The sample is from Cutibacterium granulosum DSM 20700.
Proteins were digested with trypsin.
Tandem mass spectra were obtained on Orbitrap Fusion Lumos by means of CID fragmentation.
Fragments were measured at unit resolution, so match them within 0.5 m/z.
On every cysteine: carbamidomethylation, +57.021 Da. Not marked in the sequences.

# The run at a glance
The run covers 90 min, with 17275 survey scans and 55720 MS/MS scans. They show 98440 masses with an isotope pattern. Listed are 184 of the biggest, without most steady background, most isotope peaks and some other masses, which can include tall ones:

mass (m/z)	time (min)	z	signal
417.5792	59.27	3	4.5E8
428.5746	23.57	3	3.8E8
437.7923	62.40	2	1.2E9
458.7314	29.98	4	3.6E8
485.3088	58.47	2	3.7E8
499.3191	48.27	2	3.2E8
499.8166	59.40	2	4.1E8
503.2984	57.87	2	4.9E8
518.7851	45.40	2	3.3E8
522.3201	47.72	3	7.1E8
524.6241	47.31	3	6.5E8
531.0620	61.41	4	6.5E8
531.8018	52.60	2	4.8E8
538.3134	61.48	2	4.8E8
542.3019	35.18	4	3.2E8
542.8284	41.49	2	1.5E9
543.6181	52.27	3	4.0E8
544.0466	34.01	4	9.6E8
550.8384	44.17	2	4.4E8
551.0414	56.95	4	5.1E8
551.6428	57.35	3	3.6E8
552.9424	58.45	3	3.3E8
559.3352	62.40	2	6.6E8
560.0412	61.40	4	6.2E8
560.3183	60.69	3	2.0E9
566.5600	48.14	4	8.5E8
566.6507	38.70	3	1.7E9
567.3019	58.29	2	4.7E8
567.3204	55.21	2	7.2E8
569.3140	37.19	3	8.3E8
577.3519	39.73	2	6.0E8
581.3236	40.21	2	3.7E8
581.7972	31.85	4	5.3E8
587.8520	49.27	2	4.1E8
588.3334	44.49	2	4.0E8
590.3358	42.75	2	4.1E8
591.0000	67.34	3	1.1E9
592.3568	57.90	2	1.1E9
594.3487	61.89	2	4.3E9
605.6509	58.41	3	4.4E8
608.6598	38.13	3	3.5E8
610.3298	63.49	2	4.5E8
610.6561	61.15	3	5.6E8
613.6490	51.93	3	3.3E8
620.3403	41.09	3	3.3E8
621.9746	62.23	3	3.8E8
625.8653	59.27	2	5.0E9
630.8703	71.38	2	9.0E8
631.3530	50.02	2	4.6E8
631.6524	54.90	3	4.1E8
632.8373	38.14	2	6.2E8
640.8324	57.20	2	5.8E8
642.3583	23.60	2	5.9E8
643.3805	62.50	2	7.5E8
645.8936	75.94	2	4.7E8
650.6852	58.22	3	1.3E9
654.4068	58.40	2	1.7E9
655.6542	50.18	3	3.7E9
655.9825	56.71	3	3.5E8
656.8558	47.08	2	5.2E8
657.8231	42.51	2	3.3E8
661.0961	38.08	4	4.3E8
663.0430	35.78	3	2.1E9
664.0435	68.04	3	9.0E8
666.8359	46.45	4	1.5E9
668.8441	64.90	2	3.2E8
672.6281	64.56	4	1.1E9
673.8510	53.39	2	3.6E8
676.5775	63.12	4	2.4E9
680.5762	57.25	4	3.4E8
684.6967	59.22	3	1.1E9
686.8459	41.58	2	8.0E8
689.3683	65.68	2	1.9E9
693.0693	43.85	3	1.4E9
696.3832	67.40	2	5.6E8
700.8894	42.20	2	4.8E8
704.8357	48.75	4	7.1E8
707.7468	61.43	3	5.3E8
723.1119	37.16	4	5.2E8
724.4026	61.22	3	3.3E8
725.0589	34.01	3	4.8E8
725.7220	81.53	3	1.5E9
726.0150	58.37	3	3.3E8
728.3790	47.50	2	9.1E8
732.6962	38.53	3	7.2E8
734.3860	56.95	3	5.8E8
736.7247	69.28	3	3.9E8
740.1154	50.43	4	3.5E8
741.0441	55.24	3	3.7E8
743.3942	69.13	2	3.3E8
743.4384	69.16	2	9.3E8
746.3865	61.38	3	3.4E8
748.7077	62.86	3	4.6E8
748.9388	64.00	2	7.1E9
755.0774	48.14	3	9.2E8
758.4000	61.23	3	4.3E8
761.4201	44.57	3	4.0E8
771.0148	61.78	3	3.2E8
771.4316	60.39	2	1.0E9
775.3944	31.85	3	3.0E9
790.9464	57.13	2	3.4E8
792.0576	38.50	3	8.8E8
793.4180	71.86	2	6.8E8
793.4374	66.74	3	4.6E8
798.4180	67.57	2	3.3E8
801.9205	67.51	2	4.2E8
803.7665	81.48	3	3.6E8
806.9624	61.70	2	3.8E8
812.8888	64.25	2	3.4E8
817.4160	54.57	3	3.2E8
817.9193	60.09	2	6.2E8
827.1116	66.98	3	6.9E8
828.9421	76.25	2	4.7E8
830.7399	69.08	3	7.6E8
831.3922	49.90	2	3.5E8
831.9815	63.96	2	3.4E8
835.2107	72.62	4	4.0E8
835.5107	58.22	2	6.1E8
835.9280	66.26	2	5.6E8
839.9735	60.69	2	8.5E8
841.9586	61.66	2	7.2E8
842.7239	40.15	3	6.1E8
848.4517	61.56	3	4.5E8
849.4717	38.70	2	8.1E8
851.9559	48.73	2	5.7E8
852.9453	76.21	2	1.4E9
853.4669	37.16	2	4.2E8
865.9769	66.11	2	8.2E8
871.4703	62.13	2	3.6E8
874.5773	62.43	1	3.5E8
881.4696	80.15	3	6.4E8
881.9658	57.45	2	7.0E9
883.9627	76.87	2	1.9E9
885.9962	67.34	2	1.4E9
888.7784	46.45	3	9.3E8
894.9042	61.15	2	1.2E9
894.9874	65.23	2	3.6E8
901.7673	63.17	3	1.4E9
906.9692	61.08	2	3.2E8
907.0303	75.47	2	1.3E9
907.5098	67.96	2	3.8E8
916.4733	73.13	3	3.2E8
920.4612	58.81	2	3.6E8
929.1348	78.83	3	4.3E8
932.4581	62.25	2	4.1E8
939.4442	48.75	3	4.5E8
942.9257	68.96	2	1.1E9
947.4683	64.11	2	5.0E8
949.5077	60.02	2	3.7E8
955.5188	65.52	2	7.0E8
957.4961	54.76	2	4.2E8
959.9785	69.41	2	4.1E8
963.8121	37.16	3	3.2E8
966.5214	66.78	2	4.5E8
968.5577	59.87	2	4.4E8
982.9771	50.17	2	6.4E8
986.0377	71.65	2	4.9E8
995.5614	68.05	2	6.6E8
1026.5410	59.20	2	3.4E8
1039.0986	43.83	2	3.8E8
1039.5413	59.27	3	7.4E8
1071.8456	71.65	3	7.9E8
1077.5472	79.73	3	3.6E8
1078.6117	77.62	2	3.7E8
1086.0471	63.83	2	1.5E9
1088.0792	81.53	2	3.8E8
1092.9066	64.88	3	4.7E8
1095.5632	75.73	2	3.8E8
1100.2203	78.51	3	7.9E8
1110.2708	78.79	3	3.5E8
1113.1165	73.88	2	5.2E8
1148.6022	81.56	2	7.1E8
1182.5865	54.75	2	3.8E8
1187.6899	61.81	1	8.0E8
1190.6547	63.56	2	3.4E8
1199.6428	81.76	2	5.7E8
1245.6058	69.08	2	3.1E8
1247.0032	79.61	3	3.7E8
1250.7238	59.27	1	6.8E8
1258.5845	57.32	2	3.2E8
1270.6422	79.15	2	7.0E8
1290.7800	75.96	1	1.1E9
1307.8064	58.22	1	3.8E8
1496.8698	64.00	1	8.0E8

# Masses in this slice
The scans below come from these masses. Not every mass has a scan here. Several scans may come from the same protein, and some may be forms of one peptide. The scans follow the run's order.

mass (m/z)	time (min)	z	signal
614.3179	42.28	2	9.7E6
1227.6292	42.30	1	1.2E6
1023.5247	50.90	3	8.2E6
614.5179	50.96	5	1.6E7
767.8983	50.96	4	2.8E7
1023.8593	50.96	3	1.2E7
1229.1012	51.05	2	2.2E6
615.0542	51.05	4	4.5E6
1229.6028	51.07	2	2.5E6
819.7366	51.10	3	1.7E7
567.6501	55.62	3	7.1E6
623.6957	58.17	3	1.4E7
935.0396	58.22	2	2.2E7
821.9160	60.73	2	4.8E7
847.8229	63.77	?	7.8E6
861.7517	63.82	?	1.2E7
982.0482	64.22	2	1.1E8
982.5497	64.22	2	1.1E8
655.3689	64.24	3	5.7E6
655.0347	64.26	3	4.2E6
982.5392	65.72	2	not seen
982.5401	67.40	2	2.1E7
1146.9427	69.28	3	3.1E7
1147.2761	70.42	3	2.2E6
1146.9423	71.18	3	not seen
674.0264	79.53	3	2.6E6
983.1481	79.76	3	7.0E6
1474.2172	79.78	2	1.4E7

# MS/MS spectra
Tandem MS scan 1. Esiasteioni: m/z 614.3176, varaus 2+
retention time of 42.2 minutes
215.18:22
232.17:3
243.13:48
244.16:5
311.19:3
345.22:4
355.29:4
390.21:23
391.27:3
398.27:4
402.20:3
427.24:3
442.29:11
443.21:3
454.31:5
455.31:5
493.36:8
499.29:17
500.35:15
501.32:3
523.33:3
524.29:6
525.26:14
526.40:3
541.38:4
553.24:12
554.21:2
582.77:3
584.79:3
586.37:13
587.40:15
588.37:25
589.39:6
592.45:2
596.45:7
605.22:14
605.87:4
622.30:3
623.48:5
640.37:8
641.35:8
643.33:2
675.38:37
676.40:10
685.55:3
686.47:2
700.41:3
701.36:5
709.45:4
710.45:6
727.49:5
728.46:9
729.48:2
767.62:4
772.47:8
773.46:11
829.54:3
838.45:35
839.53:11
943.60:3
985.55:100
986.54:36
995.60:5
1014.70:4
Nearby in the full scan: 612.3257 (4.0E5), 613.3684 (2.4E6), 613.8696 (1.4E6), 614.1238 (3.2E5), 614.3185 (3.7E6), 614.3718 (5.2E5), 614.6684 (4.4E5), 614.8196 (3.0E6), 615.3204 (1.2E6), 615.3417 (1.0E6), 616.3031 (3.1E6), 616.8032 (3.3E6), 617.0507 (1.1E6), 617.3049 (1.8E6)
Identified fragments:
215.18 → a(2)
243.13 → b(2)
390.21 → b(3)
391.27 → b(3) M+1
402.20 → y(4)-H2O
493.36 → y(9)++
525.26 → a(4)
553.24 → b(4)
554.21 → b(4) M+1
588.37 → y(6)
589.39 → y(6) M+1
605.22 → precursor-H2O++
622.30 → b(5)-H2O
640.37 → b(5)
675.38 → y(7)
676.40 → y(7) M+1
838.45 → y(8)
839.53 → y(8) M+1
985.55 → y(9)
986.54 → y(9) M+1
Leading candidate: LEFYSPASSVK
Match confidence: very likely, 90%
Close rivals: -
Source protein: Cysteine synthase (H641_03205, U1FCR7)

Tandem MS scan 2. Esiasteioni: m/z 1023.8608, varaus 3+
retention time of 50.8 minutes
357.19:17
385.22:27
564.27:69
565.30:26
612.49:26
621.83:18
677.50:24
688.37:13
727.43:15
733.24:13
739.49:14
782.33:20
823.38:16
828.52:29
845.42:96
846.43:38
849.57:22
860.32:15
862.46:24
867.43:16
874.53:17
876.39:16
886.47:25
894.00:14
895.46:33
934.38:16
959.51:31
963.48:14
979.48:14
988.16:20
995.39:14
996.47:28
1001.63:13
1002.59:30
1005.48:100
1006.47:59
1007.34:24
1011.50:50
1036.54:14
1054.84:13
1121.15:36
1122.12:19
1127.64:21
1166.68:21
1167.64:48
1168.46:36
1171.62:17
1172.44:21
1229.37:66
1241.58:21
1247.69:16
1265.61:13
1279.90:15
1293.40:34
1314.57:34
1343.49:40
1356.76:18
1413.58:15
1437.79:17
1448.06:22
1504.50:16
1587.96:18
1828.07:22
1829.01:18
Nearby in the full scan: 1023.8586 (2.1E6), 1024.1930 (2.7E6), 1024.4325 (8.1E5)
Identified fragments:
357.19 → a(4)
385.22 → b(4)
564.27 → y(4)
565.30 → y(4) M+1
677.50 → y(5)
727.43 → b(7)
828.52 → b(8)
845.42 → y(7)
846.43 → y(7) M+1
860.32 → y(15)++
862.46 → y(24)+++
886.47 → y(16)-H2O++
895.46 → y(16)++
959.51 → y(8)
1011.50 → b(20)-H2O++ or b(20)-NH3++
1036.54 → b(11)-NH3
1121.15 → y(21)++
1127.64 → y(10)
1166.68 → b(12)
1171.62 → y(22)++
1229.37 → y(23)++
1241.58 → y(11)
1293.40 → y(24)++
1356.76 → y(12)
1437.79 → b(15)
1448.06 → b(28)++
1828.07 → b(18)
1829.01 → b(18) M+1
Leading candidate: AAEIVKDTPGAILASQFDNPANPAIHHDR via the M+1 peak
Match confidence: near certain, 98%
Close rivals: -
Source protein: Cysteine synthase (H641_03205, U1FCR7)

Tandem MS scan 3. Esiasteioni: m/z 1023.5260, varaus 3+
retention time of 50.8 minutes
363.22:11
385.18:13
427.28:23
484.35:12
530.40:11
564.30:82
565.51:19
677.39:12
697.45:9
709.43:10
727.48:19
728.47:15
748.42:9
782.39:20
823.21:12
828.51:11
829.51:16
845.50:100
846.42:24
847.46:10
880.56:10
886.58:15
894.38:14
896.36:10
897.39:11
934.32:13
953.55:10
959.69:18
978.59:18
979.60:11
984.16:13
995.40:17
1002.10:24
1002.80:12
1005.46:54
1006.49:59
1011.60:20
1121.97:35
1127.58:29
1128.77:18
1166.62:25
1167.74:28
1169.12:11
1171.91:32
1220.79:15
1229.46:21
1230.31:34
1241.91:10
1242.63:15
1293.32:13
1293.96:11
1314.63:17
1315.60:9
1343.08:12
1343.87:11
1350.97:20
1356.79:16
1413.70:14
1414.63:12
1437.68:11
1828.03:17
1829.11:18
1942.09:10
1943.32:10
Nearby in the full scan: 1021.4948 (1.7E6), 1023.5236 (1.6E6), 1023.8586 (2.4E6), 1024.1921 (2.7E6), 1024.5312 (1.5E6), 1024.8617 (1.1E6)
Identified fragments:
385.18 → b(4)
427.28 → y(3)
484.35 → b(5)
564.30 → y(4)
677.39 → y(5)
709.43 → b(7)-H2O
727.48 → b(7)
748.42 → y(6)
828.51 → b(8)
845.50 → y(7)
846.42 → y(7) M+1
886.58 → y(16)-H2O++
959.69 → y(8)
1127.58 → y(10)
1128.77 → y(10) M+1
1166.62 → b(12)
1171.91 → y(22)++
1229.46 → y(23)++
1293.32 → y(24)++
1343.08 → y(25)++
1350.97 → b(14)
1356.79 → y(12)
1828.03 → b(18)
1829.11 → b(18) M+1
1942.09 → b(19)
Leading candidate: AAEIVKDTPGAILASQFDNPANPAIHHDR
Match confidence: near certain, 99%
Close rivals: -
Source protein: Cysteine synthase (H641_03205, U1FCR7)

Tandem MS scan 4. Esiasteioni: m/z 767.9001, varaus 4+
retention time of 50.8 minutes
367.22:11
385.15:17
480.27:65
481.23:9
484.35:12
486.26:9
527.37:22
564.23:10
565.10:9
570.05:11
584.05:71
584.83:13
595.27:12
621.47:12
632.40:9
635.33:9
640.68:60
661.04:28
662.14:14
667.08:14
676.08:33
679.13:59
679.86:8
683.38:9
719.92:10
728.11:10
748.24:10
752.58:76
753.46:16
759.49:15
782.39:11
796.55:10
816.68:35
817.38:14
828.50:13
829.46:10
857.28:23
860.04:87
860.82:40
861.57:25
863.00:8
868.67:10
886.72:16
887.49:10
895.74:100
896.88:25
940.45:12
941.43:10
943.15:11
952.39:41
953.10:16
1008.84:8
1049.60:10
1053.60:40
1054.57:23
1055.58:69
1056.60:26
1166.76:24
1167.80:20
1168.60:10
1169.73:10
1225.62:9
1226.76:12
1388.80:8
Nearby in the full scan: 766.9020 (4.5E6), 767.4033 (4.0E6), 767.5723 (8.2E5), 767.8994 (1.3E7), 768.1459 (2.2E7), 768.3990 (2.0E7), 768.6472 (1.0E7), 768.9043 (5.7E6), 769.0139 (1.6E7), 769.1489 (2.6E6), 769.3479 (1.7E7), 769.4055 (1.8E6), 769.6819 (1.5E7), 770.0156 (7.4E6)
Same neutral mass as scan 3, in a different charge state and at about the same time. Recurring here: scan 3's b(4), b(5), b(8), b(12) and y(4).
Identified fragments:
367.22 → b(4)-H2O
385.15 → b(4)
480.27 → y(8)++
484.35 → b(5)
527.37 → b(11)++
564.23 → y(4)
584.05 → b(12)++
621.47 → y(11)++
635.33 → y(17)+++
640.68 → b(13)++
676.08 → b(14)++
679.13 → y(12)++
752.58 → y(13)++
816.68 → y(14)++
828.50 → b(8)
857.28 → b(17)++
860.04 → y(15)++
895.74 → y(16)++ or y(25)+++
952.39 → y(17)++
1008.84 → y(18)++
1053.60 → b(11)
1054.57 → b(11) M+1
1055.58 → b(21)++
1166.76 → b(12)
1167.80 → b(12) M+1
Leading candidate: AAEIVKDTPGAILASQFDNPANPAIHHDR
Match confidence: very likely, 90%
Close rivals: -
Source protein: Cysteine synthase (H641_03205, U1FCR7)

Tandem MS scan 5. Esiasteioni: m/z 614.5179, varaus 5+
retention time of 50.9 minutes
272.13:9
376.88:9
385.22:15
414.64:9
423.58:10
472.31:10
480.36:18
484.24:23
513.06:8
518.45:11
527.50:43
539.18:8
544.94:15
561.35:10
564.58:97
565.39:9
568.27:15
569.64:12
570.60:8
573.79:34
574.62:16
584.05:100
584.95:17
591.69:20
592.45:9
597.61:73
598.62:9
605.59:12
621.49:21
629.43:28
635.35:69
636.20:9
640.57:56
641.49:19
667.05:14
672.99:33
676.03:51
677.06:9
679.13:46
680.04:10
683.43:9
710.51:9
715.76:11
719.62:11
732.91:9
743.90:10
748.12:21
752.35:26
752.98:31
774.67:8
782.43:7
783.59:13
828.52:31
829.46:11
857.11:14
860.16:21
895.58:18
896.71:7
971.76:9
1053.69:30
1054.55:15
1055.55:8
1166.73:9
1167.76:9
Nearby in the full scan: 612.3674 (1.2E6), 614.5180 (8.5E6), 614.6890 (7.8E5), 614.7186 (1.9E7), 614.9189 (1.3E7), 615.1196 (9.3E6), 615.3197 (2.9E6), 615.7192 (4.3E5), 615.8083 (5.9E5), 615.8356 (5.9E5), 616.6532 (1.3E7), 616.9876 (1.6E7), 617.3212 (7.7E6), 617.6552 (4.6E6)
Same neutral mass as scan 3, at another charge and at about the same time. Recurring here: scan 3's b(4), b(5), b(8) and b(12).
Identified fragments:
272.13 → b(3)
385.22 → b(4)
423.58 → y(7)++
480.36 → y(8)++
484.24 → b(5)
527.50 → b(11)++
544.94 → y(14)+++
564.58 → y(10)++ or y(4)
573.79 → y(15)+++
584.05 → b(12)++
597.61 → y(16)+++
621.49 → y(11)++
635.35 → y(17)+++
640.57 → b(13)++
672.99 → y(18)+++
676.03 → b(14)++
679.13 → y(12)++
710.51 → b(7)-NH3 or b(15)-H2O++
715.76 → y(20)+++
719.62 → b(15)++
783.59 → b(16)++
828.52 → b(8)
829.46 → b(8) M+1
857.11 → b(17)++
860.16 → y(15)++
895.58 → y(16)++ or y(25)+++
971.76 → b(19)++
1053.69 → b(11)
1054.55 → b(11) M+1
1166.73 → b(12)
1167.76 → b(12) M+1
Leading candidate: AAEIVKDTPGAILASQFDNPANPAIHHDR
Match confidence: near certain, 99%
Close rivals: -
Source protein: Cysteine synthase (H641_03205, U1FCR7)

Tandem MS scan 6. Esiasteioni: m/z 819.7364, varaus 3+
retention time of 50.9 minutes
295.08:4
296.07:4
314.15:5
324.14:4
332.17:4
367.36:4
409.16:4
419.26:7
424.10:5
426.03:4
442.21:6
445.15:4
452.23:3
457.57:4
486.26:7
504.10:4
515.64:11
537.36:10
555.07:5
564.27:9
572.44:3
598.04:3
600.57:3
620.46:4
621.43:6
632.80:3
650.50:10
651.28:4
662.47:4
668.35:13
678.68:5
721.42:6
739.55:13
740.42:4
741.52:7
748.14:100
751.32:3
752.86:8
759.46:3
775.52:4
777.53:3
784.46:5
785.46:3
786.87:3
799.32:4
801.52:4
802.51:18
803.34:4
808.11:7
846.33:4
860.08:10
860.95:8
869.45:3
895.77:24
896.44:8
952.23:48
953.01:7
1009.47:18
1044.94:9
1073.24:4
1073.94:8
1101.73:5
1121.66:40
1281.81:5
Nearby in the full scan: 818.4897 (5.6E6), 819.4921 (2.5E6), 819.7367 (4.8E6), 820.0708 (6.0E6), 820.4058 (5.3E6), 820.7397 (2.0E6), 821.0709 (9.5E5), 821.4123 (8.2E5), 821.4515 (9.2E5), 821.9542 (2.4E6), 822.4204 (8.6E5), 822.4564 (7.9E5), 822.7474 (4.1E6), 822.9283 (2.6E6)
Compared with scan 5, this peptide measures about 611.37 Da lighter. The peaks in common include scan 5's y(11)++ and y(15)++. Shifted by that mass: that scan's b(11) to 442.21 (b(5) here).
Identified fragments:
314.15 → b(3)
409.16 → y(3)-H2O
442.21 → b(5)
515.64 → y(9)++
537.36 → b(6)-H2O
564.27 → y(4)
621.43 → y(11)++
650.50 → b(7)-H2O
668.35 → b(7)
721.42 → b(8)-H2O
739.55 → b(8)
740.42 → b(8) M+1
748.14 → y(21)+++
860.08 → y(15)++
895.77 → y(16)++
952.23 → y(17)++
Leading candidate: DTPGAILASQFDNPANPAIHHDR
Match confidence: near certain, 99%
Close rivals: -
Source protein: Cysteine synthase (H641_03205, U1FCR7)

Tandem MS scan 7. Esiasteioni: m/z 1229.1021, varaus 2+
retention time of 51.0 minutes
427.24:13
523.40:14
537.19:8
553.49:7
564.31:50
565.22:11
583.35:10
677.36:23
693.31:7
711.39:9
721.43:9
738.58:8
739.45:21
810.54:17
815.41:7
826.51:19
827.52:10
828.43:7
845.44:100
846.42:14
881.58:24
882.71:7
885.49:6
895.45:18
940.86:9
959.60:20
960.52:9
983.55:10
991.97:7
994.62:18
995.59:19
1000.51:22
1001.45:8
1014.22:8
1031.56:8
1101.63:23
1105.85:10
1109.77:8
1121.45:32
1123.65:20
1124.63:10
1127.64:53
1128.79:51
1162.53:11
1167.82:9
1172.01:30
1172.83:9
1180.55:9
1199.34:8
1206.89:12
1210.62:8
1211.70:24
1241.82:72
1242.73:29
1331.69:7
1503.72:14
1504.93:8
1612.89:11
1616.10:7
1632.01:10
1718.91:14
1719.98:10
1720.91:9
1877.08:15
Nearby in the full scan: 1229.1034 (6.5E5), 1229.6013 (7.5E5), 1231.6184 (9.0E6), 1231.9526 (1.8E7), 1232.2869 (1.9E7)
Same neutral mass as scan 6, at another charge and at about the same time. The peaks in common include that scan's b(8), y(4) and y(16)++.
Identified fragments:
427.24 → y(3)
564.31 → y(4)
565.22 → y(4) M+1
677.36 → y(5)
711.39 → a(8)
721.43 → b(8)-H2O
739.45 → b(8)
826.51 → b(9)
845.44 → y(7)
846.42 → y(7) M+1
895.45 → y(16)++
959.60 → y(8)
960.52 → y(8) M+1
1101.63 → b(11)
1121.45 → y(21)++
1127.64 → y(10)
1241.82 → y(11)
1242.73 → y(11) M+1
1503.72 → y(13)
1612.89 → b(16)
1718.91 → y(15)
1719.98 → y(15) M+1
Leading candidate: DTPGAILASQFDNPANPAIHHDR
Match confidence: near certain, 99%
Close rivals: -
Source protein: Cysteine synthase (H641_03205, U1FCR7)

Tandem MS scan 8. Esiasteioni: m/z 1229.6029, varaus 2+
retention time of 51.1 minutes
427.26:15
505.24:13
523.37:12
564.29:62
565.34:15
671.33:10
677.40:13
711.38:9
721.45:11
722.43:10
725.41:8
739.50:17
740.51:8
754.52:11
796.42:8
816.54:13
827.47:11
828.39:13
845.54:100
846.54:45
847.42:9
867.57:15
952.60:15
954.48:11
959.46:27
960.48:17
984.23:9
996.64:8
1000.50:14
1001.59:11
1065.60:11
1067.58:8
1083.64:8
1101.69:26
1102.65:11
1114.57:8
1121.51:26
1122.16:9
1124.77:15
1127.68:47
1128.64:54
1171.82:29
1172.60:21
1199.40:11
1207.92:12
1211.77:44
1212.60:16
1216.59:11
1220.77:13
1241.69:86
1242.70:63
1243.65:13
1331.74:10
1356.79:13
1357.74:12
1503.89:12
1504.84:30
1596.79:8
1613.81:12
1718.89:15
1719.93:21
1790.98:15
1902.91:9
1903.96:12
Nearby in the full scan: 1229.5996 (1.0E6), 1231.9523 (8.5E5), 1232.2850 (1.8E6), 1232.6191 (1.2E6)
Relative to scan 7, the neutral mass is about 1.00 Da heavier. Recurring here: scan 7's b(8), b(11), y(3), y(4), y(5), y(7), y(8) and y(10).
Identified fragments:
427.26 → y(3)
564.29 → y(4)
565.34 → y(4) M+1
677.40 → y(5)
721.45 → b(8)-H2O
739.50 → b(8)
740.51 → b(8) M+1
827.47 → y(7)-H2O
845.54 → y(7)
846.54 → y(7) M+1
952.60 → y(17)++
954.48 → b(10)
959.46 → y(8)
960.48 → y(8) M+1
1083.64 → b(11)-H2O
1101.69 → b(11)
1102.65 → b(11) M+1
1127.68 → y(10)
1216.59 → b(12)
1220.77 → precursor-H2O++
1242.70 → y(11)
1243.65 → y(11) M+1
1331.74 → b(13)
1357.74 → y(12)
1504.84 → y(13)
1596.79 → b(16)-NH3
1613.81 → b(16)
1719.93 → y(15)
1790.98 → y(16)
1903.96 → y(17)
Leading candidate: DTPGAILASQFDN[+0.9840]PANPAIHHDR
Match confidence: likely, 70%
Close rivals: DTPGAILASQFDNPAN[+0.9840]PAIHHDR [long shot, 20%]
Source protein: Cysteine synthase (H641_03205, U1FCR7)

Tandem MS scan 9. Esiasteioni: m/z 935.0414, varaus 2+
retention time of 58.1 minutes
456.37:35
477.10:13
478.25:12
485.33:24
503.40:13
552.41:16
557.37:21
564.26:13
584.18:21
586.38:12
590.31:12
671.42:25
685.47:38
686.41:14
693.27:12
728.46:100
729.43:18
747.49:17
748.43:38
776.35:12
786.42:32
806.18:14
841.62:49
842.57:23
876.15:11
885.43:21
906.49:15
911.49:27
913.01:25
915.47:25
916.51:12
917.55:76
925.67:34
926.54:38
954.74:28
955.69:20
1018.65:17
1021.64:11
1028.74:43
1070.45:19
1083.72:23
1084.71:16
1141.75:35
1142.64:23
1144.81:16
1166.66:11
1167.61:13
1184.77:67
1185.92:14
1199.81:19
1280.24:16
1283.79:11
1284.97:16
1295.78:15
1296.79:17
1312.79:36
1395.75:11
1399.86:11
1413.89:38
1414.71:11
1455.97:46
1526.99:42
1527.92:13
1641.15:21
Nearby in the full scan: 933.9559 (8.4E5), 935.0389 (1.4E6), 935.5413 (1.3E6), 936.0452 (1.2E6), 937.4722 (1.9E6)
Identified fragments:
456.37 → y(4)
557.37 → y(5)
586.38 → b(6)
671.42 → y(6)
685.47 → b(7)
686.41 → b(7) M+1
728.46 → y(7)
729.43 → y(7) M+1
786.42 → b(8)
841.62 → y(8)
842.57 → y(8) M+1
915.47 → b(9)
916.51 → b(9) M+1
925.67 → precursor-H2O++
954.74 → y(9)
955.69 → y(9) M+1
1028.74 → b(10)
1083.72 → y(10)
1084.71 → y(10) M+1
1141.75 → b(11)
1142.64 → b(11) M+1
1184.77 → y(11)
1185.92 → y(11) M+1
1283.79 → y(12)
1295.78 → b(13)-NH3
1312.79 → b(13)
1395.75 → b(14)-H2O
1413.89 → b(14)
1414.71 → b(14) M+1
1455.97 → y(14)
1526.99 → y(15)
1527.92 → y(15) M+1
Leading candidate: TKIAGDVTELIGNTPLVK
Match confidence: near certain, 99%
Close rivals: -
Source protein: Cysteine synthase (H641_03205, U1FCR7)

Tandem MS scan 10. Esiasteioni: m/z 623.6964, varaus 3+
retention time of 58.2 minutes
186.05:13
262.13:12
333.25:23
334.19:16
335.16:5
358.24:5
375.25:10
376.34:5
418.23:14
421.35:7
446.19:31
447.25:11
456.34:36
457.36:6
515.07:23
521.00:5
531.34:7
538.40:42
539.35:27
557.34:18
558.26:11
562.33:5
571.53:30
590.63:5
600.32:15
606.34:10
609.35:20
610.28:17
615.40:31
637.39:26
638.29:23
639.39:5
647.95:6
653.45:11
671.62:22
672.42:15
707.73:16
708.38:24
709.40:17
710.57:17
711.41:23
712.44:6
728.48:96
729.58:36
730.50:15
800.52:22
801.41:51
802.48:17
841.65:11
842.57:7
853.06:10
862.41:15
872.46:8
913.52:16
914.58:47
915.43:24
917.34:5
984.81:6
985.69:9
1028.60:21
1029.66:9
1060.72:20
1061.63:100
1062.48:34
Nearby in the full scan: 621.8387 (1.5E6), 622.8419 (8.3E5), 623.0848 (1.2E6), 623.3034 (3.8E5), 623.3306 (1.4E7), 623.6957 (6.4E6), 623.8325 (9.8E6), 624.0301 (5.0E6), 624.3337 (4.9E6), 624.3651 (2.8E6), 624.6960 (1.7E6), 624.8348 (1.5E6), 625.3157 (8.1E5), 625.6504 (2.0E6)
Same neutral mass as scan 9, at another charge and at about the same time. The peaks in common include scan 9's b(10), y(4), y(5), y(7) and y(8).
Identified fragments:
421.35 → y(8)++
456.34 → y(4)
457.36 → y(4) M+1
515.07 → b(10)++
557.34 → y(5)
562.33 → b(11)-H2O++
571.53 → b(11)++
600.32 → b(12)++
647.95 → b(13)-H2O++
653.45 → y(6)-H2O
707.73 → b(14)++
711.41 → y(7)-NH3
712.44 → y(7)-NH3 M+1
728.48 → y(7)
729.58 → y(7) M+1
841.65 → y(8)
842.57 → y(8) M+1
853.06 → b(17)-H2O++
1028.60 → b(10)
1029.66 → b(10) M+1
Leading candidate: TKIAGDVTELIGNTPLVK
Match confidence: very likely, 90%
Close rivals: -
Source protein: Cysteine synthase (H641_03205, U1FCR7)

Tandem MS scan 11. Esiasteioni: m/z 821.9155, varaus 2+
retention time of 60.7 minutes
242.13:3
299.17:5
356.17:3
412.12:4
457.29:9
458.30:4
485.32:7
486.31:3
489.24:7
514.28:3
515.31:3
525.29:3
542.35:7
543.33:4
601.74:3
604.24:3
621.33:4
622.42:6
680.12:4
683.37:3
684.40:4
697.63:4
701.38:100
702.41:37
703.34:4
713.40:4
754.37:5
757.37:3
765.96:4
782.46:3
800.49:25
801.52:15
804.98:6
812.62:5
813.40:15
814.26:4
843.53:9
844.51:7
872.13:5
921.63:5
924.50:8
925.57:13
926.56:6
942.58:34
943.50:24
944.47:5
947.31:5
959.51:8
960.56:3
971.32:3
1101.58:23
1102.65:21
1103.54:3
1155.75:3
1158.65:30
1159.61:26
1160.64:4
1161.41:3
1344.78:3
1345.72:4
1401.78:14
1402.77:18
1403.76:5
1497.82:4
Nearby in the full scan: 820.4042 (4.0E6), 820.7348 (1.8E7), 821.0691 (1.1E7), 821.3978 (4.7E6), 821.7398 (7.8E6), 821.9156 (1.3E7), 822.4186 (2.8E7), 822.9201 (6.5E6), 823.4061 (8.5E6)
Identified fragments:
242.13 → b(2)
299.17 → b(3)
457.29 → a(4)
485.32 → b(4)
489.24 → y(4)
514.28 → a(5)
525.29 → b(5)-NH3
542.35 → b(5)
604.24 → y(5)
621.33 → b(6)-H2O
622.42 → b(6)-NH3
683.37 → y(6)-H2O
684.40 → y(6)-NH3
701.38 → y(6)
702.41 → y(6) M+1
782.46 → y(7)-H2O
800.49 → y(7)
801.52 → y(7) M+1
843.53 → b(8)
924.50 → b(9)-H2O
925.57 → b(9)-NH3
926.56 → b(9)-NH3 M+1
942.58 → b(9)
943.50 → b(9) M+1
1101.58 → y(10)
1158.65 → y(11)
1159.61 → y(11) M+1
1344.78 → y(12)
1401.78 → y(13)
Leading candidate: IQGWGPGFVPDNLDK
Match confidence: near certain, 99%
Close rivals: -
Source protein: Cysteine synthase (H641_03205, U1FCR7)

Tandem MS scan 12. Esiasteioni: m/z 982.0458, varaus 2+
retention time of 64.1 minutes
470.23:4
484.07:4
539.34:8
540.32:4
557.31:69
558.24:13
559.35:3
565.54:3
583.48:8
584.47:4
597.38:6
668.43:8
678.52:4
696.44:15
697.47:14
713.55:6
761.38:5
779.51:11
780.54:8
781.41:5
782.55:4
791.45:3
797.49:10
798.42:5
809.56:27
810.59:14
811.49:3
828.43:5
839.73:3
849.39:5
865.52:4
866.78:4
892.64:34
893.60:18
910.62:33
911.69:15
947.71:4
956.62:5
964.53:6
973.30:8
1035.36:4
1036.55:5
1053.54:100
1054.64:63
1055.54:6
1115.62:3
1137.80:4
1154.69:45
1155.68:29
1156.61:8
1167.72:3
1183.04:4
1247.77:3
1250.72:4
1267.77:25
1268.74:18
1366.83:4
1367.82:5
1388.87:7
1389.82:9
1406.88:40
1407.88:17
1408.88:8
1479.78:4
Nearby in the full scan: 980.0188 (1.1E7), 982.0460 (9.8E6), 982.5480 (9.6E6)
Identified fragments:
539.34 → y(6)-H2O
557.31 → y(6)
558.24 → y(6) M+1
597.38 → b(6)
668.43 → a(7)
678.52 → b(7)-H2O
696.44 → b(7)
713.55 → y(8)
791.45 → b(8)-H2O
809.56 → b(8)
810.59 → b(8) M+1
828.43 → y(9)
892.64 → b(9)-H2O
893.60 → b(9)-H2O M+1
910.62 → b(9)
911.69 → b(9) M+1
956.62 → y(11)
1036.55 → y(12)-NH3
1053.54 → y(12)
1054.64 → y(12) M+1
1154.69 → y(13)
1155.68 → y(13) M+1
1267.77 → y(14)
1268.74 → y(14) M+1
1366.83 → y(15)
1388.87 → b(15)-H2O
1389.82 → b(15)-NH3
1406.88 → b(15)
1407.88 → b(15) M+1
1479.78 → y(16)
Leading candidate: LLGAELVLTPGADGVPGANAK
Match confidence: very likely, 90%
Close rivals: -
Source protein: Cysteine synthase (H641_03205, U1FCR7)

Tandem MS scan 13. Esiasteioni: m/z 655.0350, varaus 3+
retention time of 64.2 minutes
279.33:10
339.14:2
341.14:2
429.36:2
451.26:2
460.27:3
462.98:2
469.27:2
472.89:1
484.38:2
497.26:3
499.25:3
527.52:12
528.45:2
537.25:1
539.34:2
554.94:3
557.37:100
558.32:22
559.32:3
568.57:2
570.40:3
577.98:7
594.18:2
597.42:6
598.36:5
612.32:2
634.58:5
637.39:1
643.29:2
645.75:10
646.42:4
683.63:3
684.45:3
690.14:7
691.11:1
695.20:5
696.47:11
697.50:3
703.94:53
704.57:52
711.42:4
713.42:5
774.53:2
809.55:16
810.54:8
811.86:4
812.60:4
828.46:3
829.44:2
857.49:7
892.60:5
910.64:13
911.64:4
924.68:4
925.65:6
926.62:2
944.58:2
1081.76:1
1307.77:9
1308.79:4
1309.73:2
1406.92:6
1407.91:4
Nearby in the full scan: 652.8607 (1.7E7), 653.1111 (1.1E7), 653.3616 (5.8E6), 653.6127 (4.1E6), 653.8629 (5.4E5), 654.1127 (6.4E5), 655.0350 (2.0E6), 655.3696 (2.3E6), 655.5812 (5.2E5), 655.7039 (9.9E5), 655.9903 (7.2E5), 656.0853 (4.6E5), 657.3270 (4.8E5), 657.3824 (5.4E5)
The same neutral mass as scan 12, at another charge and at about the same time. Recurring here: that scan's b(6), b(7), b(8), b(9), b(15), y(6), y(8) and y(9).
Identified fragments:
279.33 → y(6)++
460.27 → y(5)
527.52 → y(12)++
557.37 → y(6)
558.32 → y(6) M+1
568.57 → b(12)++
577.98 → y(13)++
597.42 → b(6)
634.58 → y(14)++
645.75 → b(14)-H2O++
696.47 → b(7)
697.50 → b(7) M+1
703.94 → b(15)++
713.42 → y(8)
809.55 → b(8)
810.54 → b(8) M+1
828.46 → y(9)
829.44 → y(9) M+1
892.60 → b(9)-H2O
910.64 → b(9)
911.64 → b(9) M+1
925.65 → y(20)++
1307.77 → b(14)
1308.79 → b(14) M+1
1406.92 → b(15)
1407.91 → b(15) M+1
Leading candidate: LLGAELVLTPGADGVPGANAK
Match confidence: near certain, 99%
Close rivals: -
Source protein: Cysteine synthase (H641_03205, U1FCR7)

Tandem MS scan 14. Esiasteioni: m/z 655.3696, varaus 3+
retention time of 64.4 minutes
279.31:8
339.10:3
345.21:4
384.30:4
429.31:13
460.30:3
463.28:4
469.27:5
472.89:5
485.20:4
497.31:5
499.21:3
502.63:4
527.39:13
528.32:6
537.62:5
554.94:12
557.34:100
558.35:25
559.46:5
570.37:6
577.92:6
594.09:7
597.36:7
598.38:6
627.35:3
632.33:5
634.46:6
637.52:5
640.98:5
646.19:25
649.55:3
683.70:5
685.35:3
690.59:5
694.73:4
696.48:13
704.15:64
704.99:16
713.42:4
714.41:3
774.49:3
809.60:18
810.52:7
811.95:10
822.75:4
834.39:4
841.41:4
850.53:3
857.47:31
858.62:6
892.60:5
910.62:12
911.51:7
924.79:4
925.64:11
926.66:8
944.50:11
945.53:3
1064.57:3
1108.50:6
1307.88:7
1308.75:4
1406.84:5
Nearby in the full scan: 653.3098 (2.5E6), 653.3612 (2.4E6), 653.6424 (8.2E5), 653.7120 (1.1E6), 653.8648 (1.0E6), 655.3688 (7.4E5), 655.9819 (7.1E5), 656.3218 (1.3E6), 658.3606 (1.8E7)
Identified fragments:
279.31 → y(6)++
460.30 → y(5)
527.39 → y(12)++
557.34 → y(6)
558.35 → y(6) M+1
577.92 → y(13)++
597.36 → b(6)
634.46 → y(14)++
696.48 → b(7)
704.15 → b(15)++
713.42 → y(8)
809.60 → b(8)
892.60 → b(9)-H2O
910.62 → b(9)
911.51 → b(9) M+1
925.64 → y(20)++
1307.88 → b(14)
1308.75 → b(14) M+1
1406.84 → b(15)
Leading candidate: LLGAELVLTPGADGVPGANAK via the M+1 peak
Match confidence: near certain, 99%
Close rivals: -
Source protein: Cysteine synthase (H641_03205, U1FCR7)

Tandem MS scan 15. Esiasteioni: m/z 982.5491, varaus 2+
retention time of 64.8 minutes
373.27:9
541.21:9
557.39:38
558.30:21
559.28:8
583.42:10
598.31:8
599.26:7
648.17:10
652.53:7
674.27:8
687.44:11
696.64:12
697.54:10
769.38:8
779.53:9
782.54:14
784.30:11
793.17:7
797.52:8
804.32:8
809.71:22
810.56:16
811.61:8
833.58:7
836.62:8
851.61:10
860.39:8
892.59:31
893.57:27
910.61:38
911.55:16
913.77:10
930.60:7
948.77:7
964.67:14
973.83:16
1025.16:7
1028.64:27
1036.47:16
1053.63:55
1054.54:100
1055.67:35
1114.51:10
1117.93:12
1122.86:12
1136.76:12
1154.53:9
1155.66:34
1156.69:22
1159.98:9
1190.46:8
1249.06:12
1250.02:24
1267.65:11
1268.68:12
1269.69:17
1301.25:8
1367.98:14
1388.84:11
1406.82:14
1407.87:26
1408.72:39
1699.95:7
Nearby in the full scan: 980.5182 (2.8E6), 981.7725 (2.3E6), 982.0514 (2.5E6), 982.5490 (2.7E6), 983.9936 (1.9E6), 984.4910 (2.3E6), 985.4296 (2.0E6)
Identified fragments:
557.39 → y(6)
696.64 → b(7)
809.71 → b(8)
892.59 → b(9)-H2O
910.61 → b(9)
911.55 → b(9) M+1
1053.63 → y(12)
1154.53 → y(13)
1267.65 → y(14)
1388.84 → b(15)-H2O
1406.82 → b(15)
Leading candidate: LLGAELVLTPGADGVPGANAK via the M+1 peak
Match confidence: toss-up, 55%
Close rivals: anything else [toss-up, 45%]
Source protein: Cysteine synthase (H641_03205, U1FCR7), if the peptide is right

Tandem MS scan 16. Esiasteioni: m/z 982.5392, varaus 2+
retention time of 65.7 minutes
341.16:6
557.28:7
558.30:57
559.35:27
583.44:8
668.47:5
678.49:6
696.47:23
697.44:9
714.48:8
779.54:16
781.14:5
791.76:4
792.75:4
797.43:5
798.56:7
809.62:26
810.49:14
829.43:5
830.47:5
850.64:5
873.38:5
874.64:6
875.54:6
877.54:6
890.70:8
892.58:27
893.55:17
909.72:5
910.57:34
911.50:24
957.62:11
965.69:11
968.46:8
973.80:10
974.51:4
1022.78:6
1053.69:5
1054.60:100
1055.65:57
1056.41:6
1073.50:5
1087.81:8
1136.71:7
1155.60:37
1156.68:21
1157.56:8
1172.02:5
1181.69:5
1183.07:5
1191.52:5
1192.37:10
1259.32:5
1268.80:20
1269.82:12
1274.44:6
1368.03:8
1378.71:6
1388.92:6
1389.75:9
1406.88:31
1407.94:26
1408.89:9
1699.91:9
Compared with scan 13, this peptide measures about 0.98 Da heavier. The peaks in common include scan 13's b(7), b(8), b(9) and b(15).
Identified fragments:
558.30 → y(6)
559.35 → y(6) M+1
668.47 → a(7)
678.49 → b(7)-H2O
696.47 → b(7)
714.48 → y(8)
809.62 → b(8)
810.49 → b(8) M+1
829.43 → y(9)
892.58 → b(9)-H2O
893.55 → b(9)-H2O M+1
910.57 → b(9)
911.50 → b(9) M+1
957.62 → y(11)
973.80 → precursor-H2O++
1054.60 → y(12)
1055.65 → y(12) M+1
1155.60 → y(13)
1156.68 → y(13) M+1
1268.80 → y(14)
1269.82 → y(14) M+1
1388.92 → b(15)-H2O
1406.88 → b(15)
1407.94 → b(15) M+1
Leading candidate: LLGAELVLTPGADGVPGAN[+0.9840]AK
Match confidence: likely, 80%
Close rivals: anything else [long shot, 20%]
Source protein: Cysteine synthase (H641_03205, U1FCR7), if the peptide is right

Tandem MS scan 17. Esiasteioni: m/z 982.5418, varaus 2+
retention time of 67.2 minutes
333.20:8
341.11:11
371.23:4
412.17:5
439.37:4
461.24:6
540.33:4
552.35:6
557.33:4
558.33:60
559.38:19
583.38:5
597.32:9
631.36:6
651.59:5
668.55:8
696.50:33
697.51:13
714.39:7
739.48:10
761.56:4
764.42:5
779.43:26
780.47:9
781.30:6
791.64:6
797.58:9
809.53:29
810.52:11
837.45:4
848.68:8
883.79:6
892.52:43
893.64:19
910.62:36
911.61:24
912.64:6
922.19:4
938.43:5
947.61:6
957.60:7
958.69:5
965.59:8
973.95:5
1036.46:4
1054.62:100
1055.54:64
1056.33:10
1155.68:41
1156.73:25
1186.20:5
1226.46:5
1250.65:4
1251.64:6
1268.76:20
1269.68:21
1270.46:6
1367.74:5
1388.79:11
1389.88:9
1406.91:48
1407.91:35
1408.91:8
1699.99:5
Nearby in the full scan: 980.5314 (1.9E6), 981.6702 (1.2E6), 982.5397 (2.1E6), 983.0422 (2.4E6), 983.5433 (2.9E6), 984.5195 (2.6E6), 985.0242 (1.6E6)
Relative to scan 13, the neutral mass is about 0.99 Da heavier. The peaks in common include that scan's b(6), b(7), b(8), b(9) and b(15).
Identified fragments:
333.20 → y(3)
461.24 → y(5)
540.33 → y(6)-H2O
558.33 → y(6)
559.38 → y(6) M+1
597.32 → b(6)
668.55 → a(7)
696.50 → b(7)
697.51 → b(7) M+1
714.39 → y(8)
791.64 → b(8)-H2O
809.53 → b(8)
810.52 → b(8) M+1
892.52 → b(9)-H2O
893.64 → b(9)-H2O M+1
910.62 → b(9)
911.61 → b(9) M+1
957.60 → y(11)
958.69 → y(11) M+1
1054.62 → y(12)
1055.54 → y(12) M+1
1155.68 → y(13)
1156.73 → y(13) M+1
1251.64 → y(14)-NH3
1268.76 → y(14)
1367.74 → y(15)
1388.79 → b(15)-H2O
1389.88 → b(15)-H2O M+1
1406.91 → b(15)
1407.91 → b(15) M+1
Leading candidate: LLGAELVLTPGADGVPGAN[+0.9840]AK
Match confidence: very likely, 85%
Close rivals: anything else [long shot, 15%]
Source protein: Cysteine synthase (H641_03205, U1FCR7)

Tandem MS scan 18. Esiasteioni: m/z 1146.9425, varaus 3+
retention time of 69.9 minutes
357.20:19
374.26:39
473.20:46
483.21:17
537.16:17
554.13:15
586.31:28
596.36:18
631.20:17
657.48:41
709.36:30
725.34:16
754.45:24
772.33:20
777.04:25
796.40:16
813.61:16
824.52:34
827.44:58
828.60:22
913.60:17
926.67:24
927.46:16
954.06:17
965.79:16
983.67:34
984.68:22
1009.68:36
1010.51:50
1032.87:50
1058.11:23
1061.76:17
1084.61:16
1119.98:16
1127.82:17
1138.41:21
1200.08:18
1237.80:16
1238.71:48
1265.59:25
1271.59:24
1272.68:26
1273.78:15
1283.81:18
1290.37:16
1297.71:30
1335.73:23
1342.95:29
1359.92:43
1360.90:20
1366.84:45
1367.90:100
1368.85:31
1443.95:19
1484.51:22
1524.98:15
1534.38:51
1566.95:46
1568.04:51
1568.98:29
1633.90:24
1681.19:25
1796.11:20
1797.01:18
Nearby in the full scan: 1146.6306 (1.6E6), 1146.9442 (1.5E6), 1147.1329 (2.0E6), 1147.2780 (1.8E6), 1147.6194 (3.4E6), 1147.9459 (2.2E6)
Identified fragments:
357.20 → y(4)-NH3
374.26 → y(4)
473.20 → y(5)
586.31 → y(6)
657.48 → y(7)
813.61 → y(18)-H2O++
827.44 → y(9)
828.60 → y(9) M+1
926.67 → y(10)
954.06 → b(20)-H2O++
965.79 → y(11)-H2O
983.67 → y(11)
984.68 → y(11) M+1
1084.61 → y(12) or y(24)++
1237.80 → y(14)-H2O
1238.71 → y(14)-NH3
1271.59 → b(13)
1297.71 → b(28)-H2O++
1342.95 → y(15)
1443.95 → y(16)
1796.11 → b(19)
1797.01 → b(19) M+1
Leading candidate: SIIDAAEASGDLKPGGTIVEATSGNTGVGLALVGAAR
Match confidence: very likely, 90%
Close rivals: -
Source protein: Cysteine synthase (H641_03205, U1FCR7)

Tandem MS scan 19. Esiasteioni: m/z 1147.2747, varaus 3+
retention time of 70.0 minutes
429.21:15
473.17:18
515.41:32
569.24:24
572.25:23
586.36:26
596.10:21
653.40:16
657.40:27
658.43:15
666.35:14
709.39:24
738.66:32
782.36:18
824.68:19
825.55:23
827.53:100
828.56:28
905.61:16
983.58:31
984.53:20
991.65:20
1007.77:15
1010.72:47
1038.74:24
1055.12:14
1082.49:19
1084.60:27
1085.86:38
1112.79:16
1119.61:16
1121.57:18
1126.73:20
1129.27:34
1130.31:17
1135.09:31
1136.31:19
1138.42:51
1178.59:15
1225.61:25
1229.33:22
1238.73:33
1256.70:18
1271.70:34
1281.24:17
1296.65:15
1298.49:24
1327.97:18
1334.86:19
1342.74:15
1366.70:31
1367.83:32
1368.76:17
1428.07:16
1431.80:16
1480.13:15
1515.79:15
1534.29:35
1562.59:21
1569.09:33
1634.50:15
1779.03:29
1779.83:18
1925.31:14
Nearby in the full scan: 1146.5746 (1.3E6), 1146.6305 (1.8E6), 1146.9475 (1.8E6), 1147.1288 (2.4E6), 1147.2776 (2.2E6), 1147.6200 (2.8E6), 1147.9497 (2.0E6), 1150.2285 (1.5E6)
Compared with scan 18, this peptide measures about 1.00 Da heavier. Shared peaks include that scan's b(13), y(5), y(6), y(7), y(9) and y(11).
Identified fragments:
429.21 → b(4)
473.17 → y(5)
569.24 → y(6)-NH3
572.25 → b(12)++
586.36 → y(6)
657.40 → y(7)
658.43 → y(7) M+1
827.53 → y(9)
828.56 → y(9) M+1
983.58 → y(11)
984.53 → y(11) M+1
1084.60 → y(12)
1121.57 → b(24)++
1178.59 → b(25)++
1229.33 → b(26)++
1256.70 → y(14)
1271.70 → b(13)
1428.07 → b(31)++
1515.79 → y(17)
1534.29 → b(33)++
1562.59 → b(34)++
Leading candidate: SIIDAAEASGDLKPGGTIVEATSGN[+0.9840]TGVGLALVGAAR
Match confidence: toss-up, 55%
Close rivals: SIIDAAEASGDLKPGGTIVEATSGNTGVGLALVGAAR via the M+1 peak [long shot, 15%]; anything else [long shot, 30%]
Source protein: Cysteine synthase (H641_03205, U1FCR7), if the peptide is right

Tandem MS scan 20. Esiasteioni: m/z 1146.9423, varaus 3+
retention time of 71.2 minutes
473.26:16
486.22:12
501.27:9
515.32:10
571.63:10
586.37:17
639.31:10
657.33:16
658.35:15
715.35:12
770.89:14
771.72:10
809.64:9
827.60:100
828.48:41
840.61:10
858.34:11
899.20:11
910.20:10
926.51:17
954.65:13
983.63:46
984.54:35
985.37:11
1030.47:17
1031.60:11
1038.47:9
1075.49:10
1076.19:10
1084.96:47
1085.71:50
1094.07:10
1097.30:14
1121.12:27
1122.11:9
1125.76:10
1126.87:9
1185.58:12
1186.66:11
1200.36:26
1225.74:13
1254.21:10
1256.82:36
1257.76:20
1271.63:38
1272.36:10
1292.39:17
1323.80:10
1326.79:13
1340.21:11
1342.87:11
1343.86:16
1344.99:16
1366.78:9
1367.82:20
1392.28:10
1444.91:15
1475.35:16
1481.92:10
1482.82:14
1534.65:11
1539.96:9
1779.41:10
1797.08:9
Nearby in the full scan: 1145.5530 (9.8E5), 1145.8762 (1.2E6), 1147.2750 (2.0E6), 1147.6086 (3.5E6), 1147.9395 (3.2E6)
The same precursor as scan 18. Recurring here: scan 18's b(13), y(5), y(6), y(7), y(9), y(10), y(11) and y(15).
Identified fragments:
473.26 → y(5)
586.37 → y(6)
639.31 → y(7)-H2O
657.33 → y(7)
827.60 → y(9)
828.48 → y(9) M+1
858.34 → b(9)
926.51 → y(10)
983.63 → y(11)
984.54 → y(11) M+1
1030.47 → b(11)
1031.60 → b(11) M+1
1084.96 → y(24)++
1121.12 → b(24)++
1256.82 → b(27)++
1271.63 → b(13)
1342.87 → y(15)
1482.82 → b(16)
Leading candidate: SIIDAAEASGDLKPGGTIVEATSGNTGVGLALVGAAR
Match confidence: very likely, 90%
Close rivals: -
Source protein: Cysteine synthase (H641_03205, U1FCR7)

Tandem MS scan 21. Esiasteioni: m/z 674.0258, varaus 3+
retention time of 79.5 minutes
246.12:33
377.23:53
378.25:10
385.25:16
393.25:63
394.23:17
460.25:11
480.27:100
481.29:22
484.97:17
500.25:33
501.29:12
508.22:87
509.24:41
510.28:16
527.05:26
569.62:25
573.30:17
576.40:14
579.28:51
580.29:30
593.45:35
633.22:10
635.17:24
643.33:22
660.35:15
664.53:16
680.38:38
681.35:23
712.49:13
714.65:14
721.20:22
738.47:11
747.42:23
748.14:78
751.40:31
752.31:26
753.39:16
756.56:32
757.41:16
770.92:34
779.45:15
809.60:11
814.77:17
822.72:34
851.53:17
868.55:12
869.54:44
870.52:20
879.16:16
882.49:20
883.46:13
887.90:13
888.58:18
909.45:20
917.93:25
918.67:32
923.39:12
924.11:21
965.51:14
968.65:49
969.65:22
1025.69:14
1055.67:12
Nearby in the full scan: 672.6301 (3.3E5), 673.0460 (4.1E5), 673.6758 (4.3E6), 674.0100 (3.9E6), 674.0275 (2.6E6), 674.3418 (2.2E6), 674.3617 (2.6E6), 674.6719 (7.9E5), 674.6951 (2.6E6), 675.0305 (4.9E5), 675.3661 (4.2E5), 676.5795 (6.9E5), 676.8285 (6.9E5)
Identified fragments:
246.12 → y(2)
393.25 → y(3)
394.23 → y(3) M+1
480.27 → y(4)
481.29 → y(4) M+1
484.97 → b(9)++
527.05 → y(10)++
576.40 → y(11)++ or y(5)-NH3
593.45 → y(5)
643.33 → b(6)
664.53 → y(6)
714.65 → b(14)++
738.47 → b(7)-H2O
756.56 → b(7)
757.41 → b(7) M+1
770.92 → b(15)++
779.45 → y(7)
814.77 → b(16)++
851.53 → b(8)-H2O
869.54 → b(8)
870.52 → b(8) M+1
879.16 → b(17)-H2O++
887.90 → b(17)++
965.51 → y(9)
968.65 → b(9)
969.65 → b(9) M+1
1055.67 → b(10)
Leading candidate: SVVDEILLVSGEDAISFAR
Match confidence: near certain, 99%
Close rivals: -
Source protein: Cysteine synthase (H641_03205, U1FCR7)

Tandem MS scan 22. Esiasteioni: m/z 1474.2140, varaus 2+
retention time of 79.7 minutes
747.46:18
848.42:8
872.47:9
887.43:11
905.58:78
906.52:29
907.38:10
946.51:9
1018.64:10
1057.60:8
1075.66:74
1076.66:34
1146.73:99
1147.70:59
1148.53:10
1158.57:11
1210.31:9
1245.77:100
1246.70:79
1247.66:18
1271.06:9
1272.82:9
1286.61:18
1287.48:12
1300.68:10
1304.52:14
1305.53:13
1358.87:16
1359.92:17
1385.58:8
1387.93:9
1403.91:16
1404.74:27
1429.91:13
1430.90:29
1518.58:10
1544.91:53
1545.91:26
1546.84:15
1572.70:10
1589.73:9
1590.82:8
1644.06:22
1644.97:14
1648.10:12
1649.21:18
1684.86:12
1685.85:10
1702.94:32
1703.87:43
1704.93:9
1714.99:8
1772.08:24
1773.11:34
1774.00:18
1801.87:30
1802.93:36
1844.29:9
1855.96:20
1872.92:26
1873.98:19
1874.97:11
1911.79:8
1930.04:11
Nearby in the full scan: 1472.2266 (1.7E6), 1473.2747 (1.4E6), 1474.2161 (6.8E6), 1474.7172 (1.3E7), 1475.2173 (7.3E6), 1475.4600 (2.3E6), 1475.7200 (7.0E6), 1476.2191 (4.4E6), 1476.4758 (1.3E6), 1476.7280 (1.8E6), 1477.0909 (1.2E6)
Identified fragments:
747.46 → y(9)
848.42 → y(10)
905.58 → y(11)
906.52 → y(11) M+1
946.51 → b(8)
1018.64 → y(12)
1057.60 → y(13)-H2O
1075.66 → y(13)
1076.66 → y(13) M+1
1146.73 → y(14)
1147.70 → y(14) M+1
1158.57 → b(10)-H2O
1245.77 → y(15)
1246.70 → y(15) M+1
1286.61 → b(12)-H2O
1287.48 → b(12)-H2O M+1
1304.52 → b(12)
1305.53 → b(12) M+1
1358.87 → y(16)
1385.58 → b(13)-H2O
1429.91 → y(17)
1518.58 → b(14)
1544.91 → y(18)
1545.91 → y(18) M+1
1589.73 → b(15)
1590.82 → b(15) M+1
1644.06 → y(19)
1644.97 → y(19) M+1
1684.86 → b(16)-H2O
1685.85 → b(16)-H2O M+1
1702.94 → b(16)
1714.99 → y(20)
1772.08 → y(21)
1801.87 → b(17)
1802.93 → b(17) M+1
1872.92 → b(18)
1873.98 → b(18) M+1
1930.04 → b(19)
Leading candidate: TGEEIWDDTEGAVDAIVAGIGTGGTISGAGK
Match confidence: very likely, 90%
Close rivals: -
Source protein: Cysteine synthase (H641_03205, U1FCR7)

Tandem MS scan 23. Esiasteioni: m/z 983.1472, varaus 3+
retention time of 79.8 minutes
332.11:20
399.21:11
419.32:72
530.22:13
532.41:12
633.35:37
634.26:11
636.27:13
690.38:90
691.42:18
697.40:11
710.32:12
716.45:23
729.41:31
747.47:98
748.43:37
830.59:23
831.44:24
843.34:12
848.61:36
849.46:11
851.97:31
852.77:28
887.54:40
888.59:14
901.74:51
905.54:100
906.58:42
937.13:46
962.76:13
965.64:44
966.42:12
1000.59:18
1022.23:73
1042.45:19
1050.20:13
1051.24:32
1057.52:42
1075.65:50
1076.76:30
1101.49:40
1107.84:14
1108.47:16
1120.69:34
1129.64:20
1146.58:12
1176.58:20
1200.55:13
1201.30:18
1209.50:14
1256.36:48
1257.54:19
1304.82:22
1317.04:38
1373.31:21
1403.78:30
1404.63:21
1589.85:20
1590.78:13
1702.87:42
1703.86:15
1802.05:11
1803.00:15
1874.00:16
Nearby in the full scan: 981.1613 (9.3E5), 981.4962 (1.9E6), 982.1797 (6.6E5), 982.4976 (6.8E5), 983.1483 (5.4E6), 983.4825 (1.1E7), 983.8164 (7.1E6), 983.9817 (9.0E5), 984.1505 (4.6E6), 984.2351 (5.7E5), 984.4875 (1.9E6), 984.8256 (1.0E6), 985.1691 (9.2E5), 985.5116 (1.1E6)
Same neutral mass as scan 22, in a different charge state and at about the same time. Shared peaks include that scan's b(15), b(16), b(17), y(9), y(10), y(11), y(13) and y(14).
Identified fragments:
332.11 → y(4)
399.21 → b(4)-H2O
419.32 → y(5)
530.22 → b(5)
532.41 → y(6)
633.35 → y(7)
634.26 → y(7) M+1
690.38 → y(8)
691.42 → y(8) M+1
716.45 → b(6)
747.47 → y(9)
748.43 → y(9) M+1
830.59 → y(10)-H2O
831.44 → b(7)
848.61 → y(10)
849.46 → y(10) M+1
851.97 → b(16)++
901.74 → b(17)++
905.54 → y(11)
906.58 → y(11) M+1
937.13 → b(18)++
965.64 → b(19)++
1000.59 → y(12)-H2O
1022.23 → b(20)++
1075.65 → y(13)
1076.76 → y(13) M+1
1101.49 → b(22)++
1107.84 → y(25)-H2O++
1120.69 → b(23)-H2O++
1129.64 → b(23)++ or y(14)-NH3
1146.58 → y(14)
1176.58 → b(10)
1209.50 → y(26)++
1256.36 → b(26)-H2O++
1304.82 → b(12)
1403.78 → b(13)
1404.63 → b(13) M+1
1589.85 → b(15)
1590.78 → b(15) M+1
1702.87 → b(16)
1703.86 → b(16) M+1
1802.05 → b(17)
1803.00 → b(17) M+1
Leading candidate: TGEEIWDDTEGAVDAIVAGIGTGGTISGAGK
Match confidence: near certain, 99%
Close rivals: -
Source protein: Cysteine synthase (H641_03205, U1FCR7)

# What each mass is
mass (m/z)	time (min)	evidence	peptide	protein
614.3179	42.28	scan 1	LEFYSPASSVK	Cysteine synthase (U1FCR7)
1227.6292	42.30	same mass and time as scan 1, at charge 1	LEFYSPASSVK	Cysteine synthase (U1FCR7)
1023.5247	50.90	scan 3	AAEIVKDTPGAILASQFDNPANPAIHHDR	Cysteine synthase (U1FCR7)
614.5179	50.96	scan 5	AAEIVKDTPGAILASQFDNPANPAIHHDR	Cysteine synthase (U1FCR7)
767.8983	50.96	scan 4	AAEIVKDTPGAILASQFDNPANPAIHHDR	Cysteine synthase (U1FCR7)
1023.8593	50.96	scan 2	AAEIVKDTPGAILASQFDNPANPAIHHDR via the M+1 peak	Cysteine synthase (U1FCR7)
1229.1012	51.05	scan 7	DTPGAILASQFDNPANPAIHHDR	Cysteine synthase (U1FCR7)
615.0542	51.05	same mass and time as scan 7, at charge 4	DTPGAILASQFDNPANPAIHHDR	Cysteine synthase (U1FCR7)
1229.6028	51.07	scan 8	DTPGAILASQFDN[+0.9840]PANPAIHHDR (uncertain)	Cysteine synthase (U1FCR7)
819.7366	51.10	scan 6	DTPGAILASQFDNPANPAIHHDR	Cysteine synthase (U1FCR7)
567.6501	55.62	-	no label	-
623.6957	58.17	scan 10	TKIAGDVTELIGNTPLVK	Cysteine synthase (U1FCR7)
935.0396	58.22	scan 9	TKIAGDVTELIGNTPLVK	Cysteine synthase (U1FCR7)
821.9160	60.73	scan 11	IQGWGPGFVPDNLDK	Cysteine synthase (U1FCR7)
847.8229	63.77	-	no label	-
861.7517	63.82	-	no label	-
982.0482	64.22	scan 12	LLGAELVLTPGADGVPGANAK	Cysteine synthase (U1FCR7)
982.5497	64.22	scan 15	LLGAELVLTPGADGVPGANAK via the M+1 peak (uncertain)	Cysteine synthase (U1FCR7), if the peptide is right
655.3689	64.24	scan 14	LLGAELVLTPGADGVPGANAK via the M+1 peak	Cysteine synthase (U1FCR7)
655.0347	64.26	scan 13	LLGAELVLTPGADGVPGANAK	Cysteine synthase (U1FCR7)
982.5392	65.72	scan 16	LLGAELVLTPGADGVPGAN[+0.9840]AK (uncertain)	Cysteine synthase (U1FCR7), if the peptide is right
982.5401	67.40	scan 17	LLGAELVLTPGADGVPGAN[+0.9840]AK	Cysteine synthase (U1FCR7)
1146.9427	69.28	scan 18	SIIDAAEASGDLKPGGTIVEATSGNTGVGLALVGAAR	Cysteine synthase (U1FCR7)
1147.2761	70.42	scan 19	SIIDAAEASGDLKPGGTIVEATSGN[+0.9840]TGVGLALVGAAR (uncertain)	Cysteine synthase (U1FCR7), if the peptide is right
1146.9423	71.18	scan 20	SIIDAAEASGDLKPGGTIVEATSGNTGVGLALVGAAR	Cysteine synthase (U1FCR7)
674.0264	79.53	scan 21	SVVDEILLVSGEDAISFAR	Cysteine synthase (U1FCR7)
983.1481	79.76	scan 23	TGEEIWDDTEGAVDAIVAGIGTGGTISGAGK	Cysteine synthase (U1FCR7)
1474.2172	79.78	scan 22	TGEEIWDDTEGAVDAIVAGIGTGGTISGAGK	Cysteine synthase (U1FCR7)

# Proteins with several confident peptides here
- Scans 1, 2, 3, 4, 5, 6, 7, 8, 9, 10, 11, 12, 13, 14, 17, 18, 20, 21, 22 and 23: 9 peptides of Cysteine synthase (H641_03205, U1FCR7). These scans cover residues 2-19, 35-45, 51-87, 109-189 and 221-254 of its 311 residues. Scans 15, 16 and 19 may belong here too.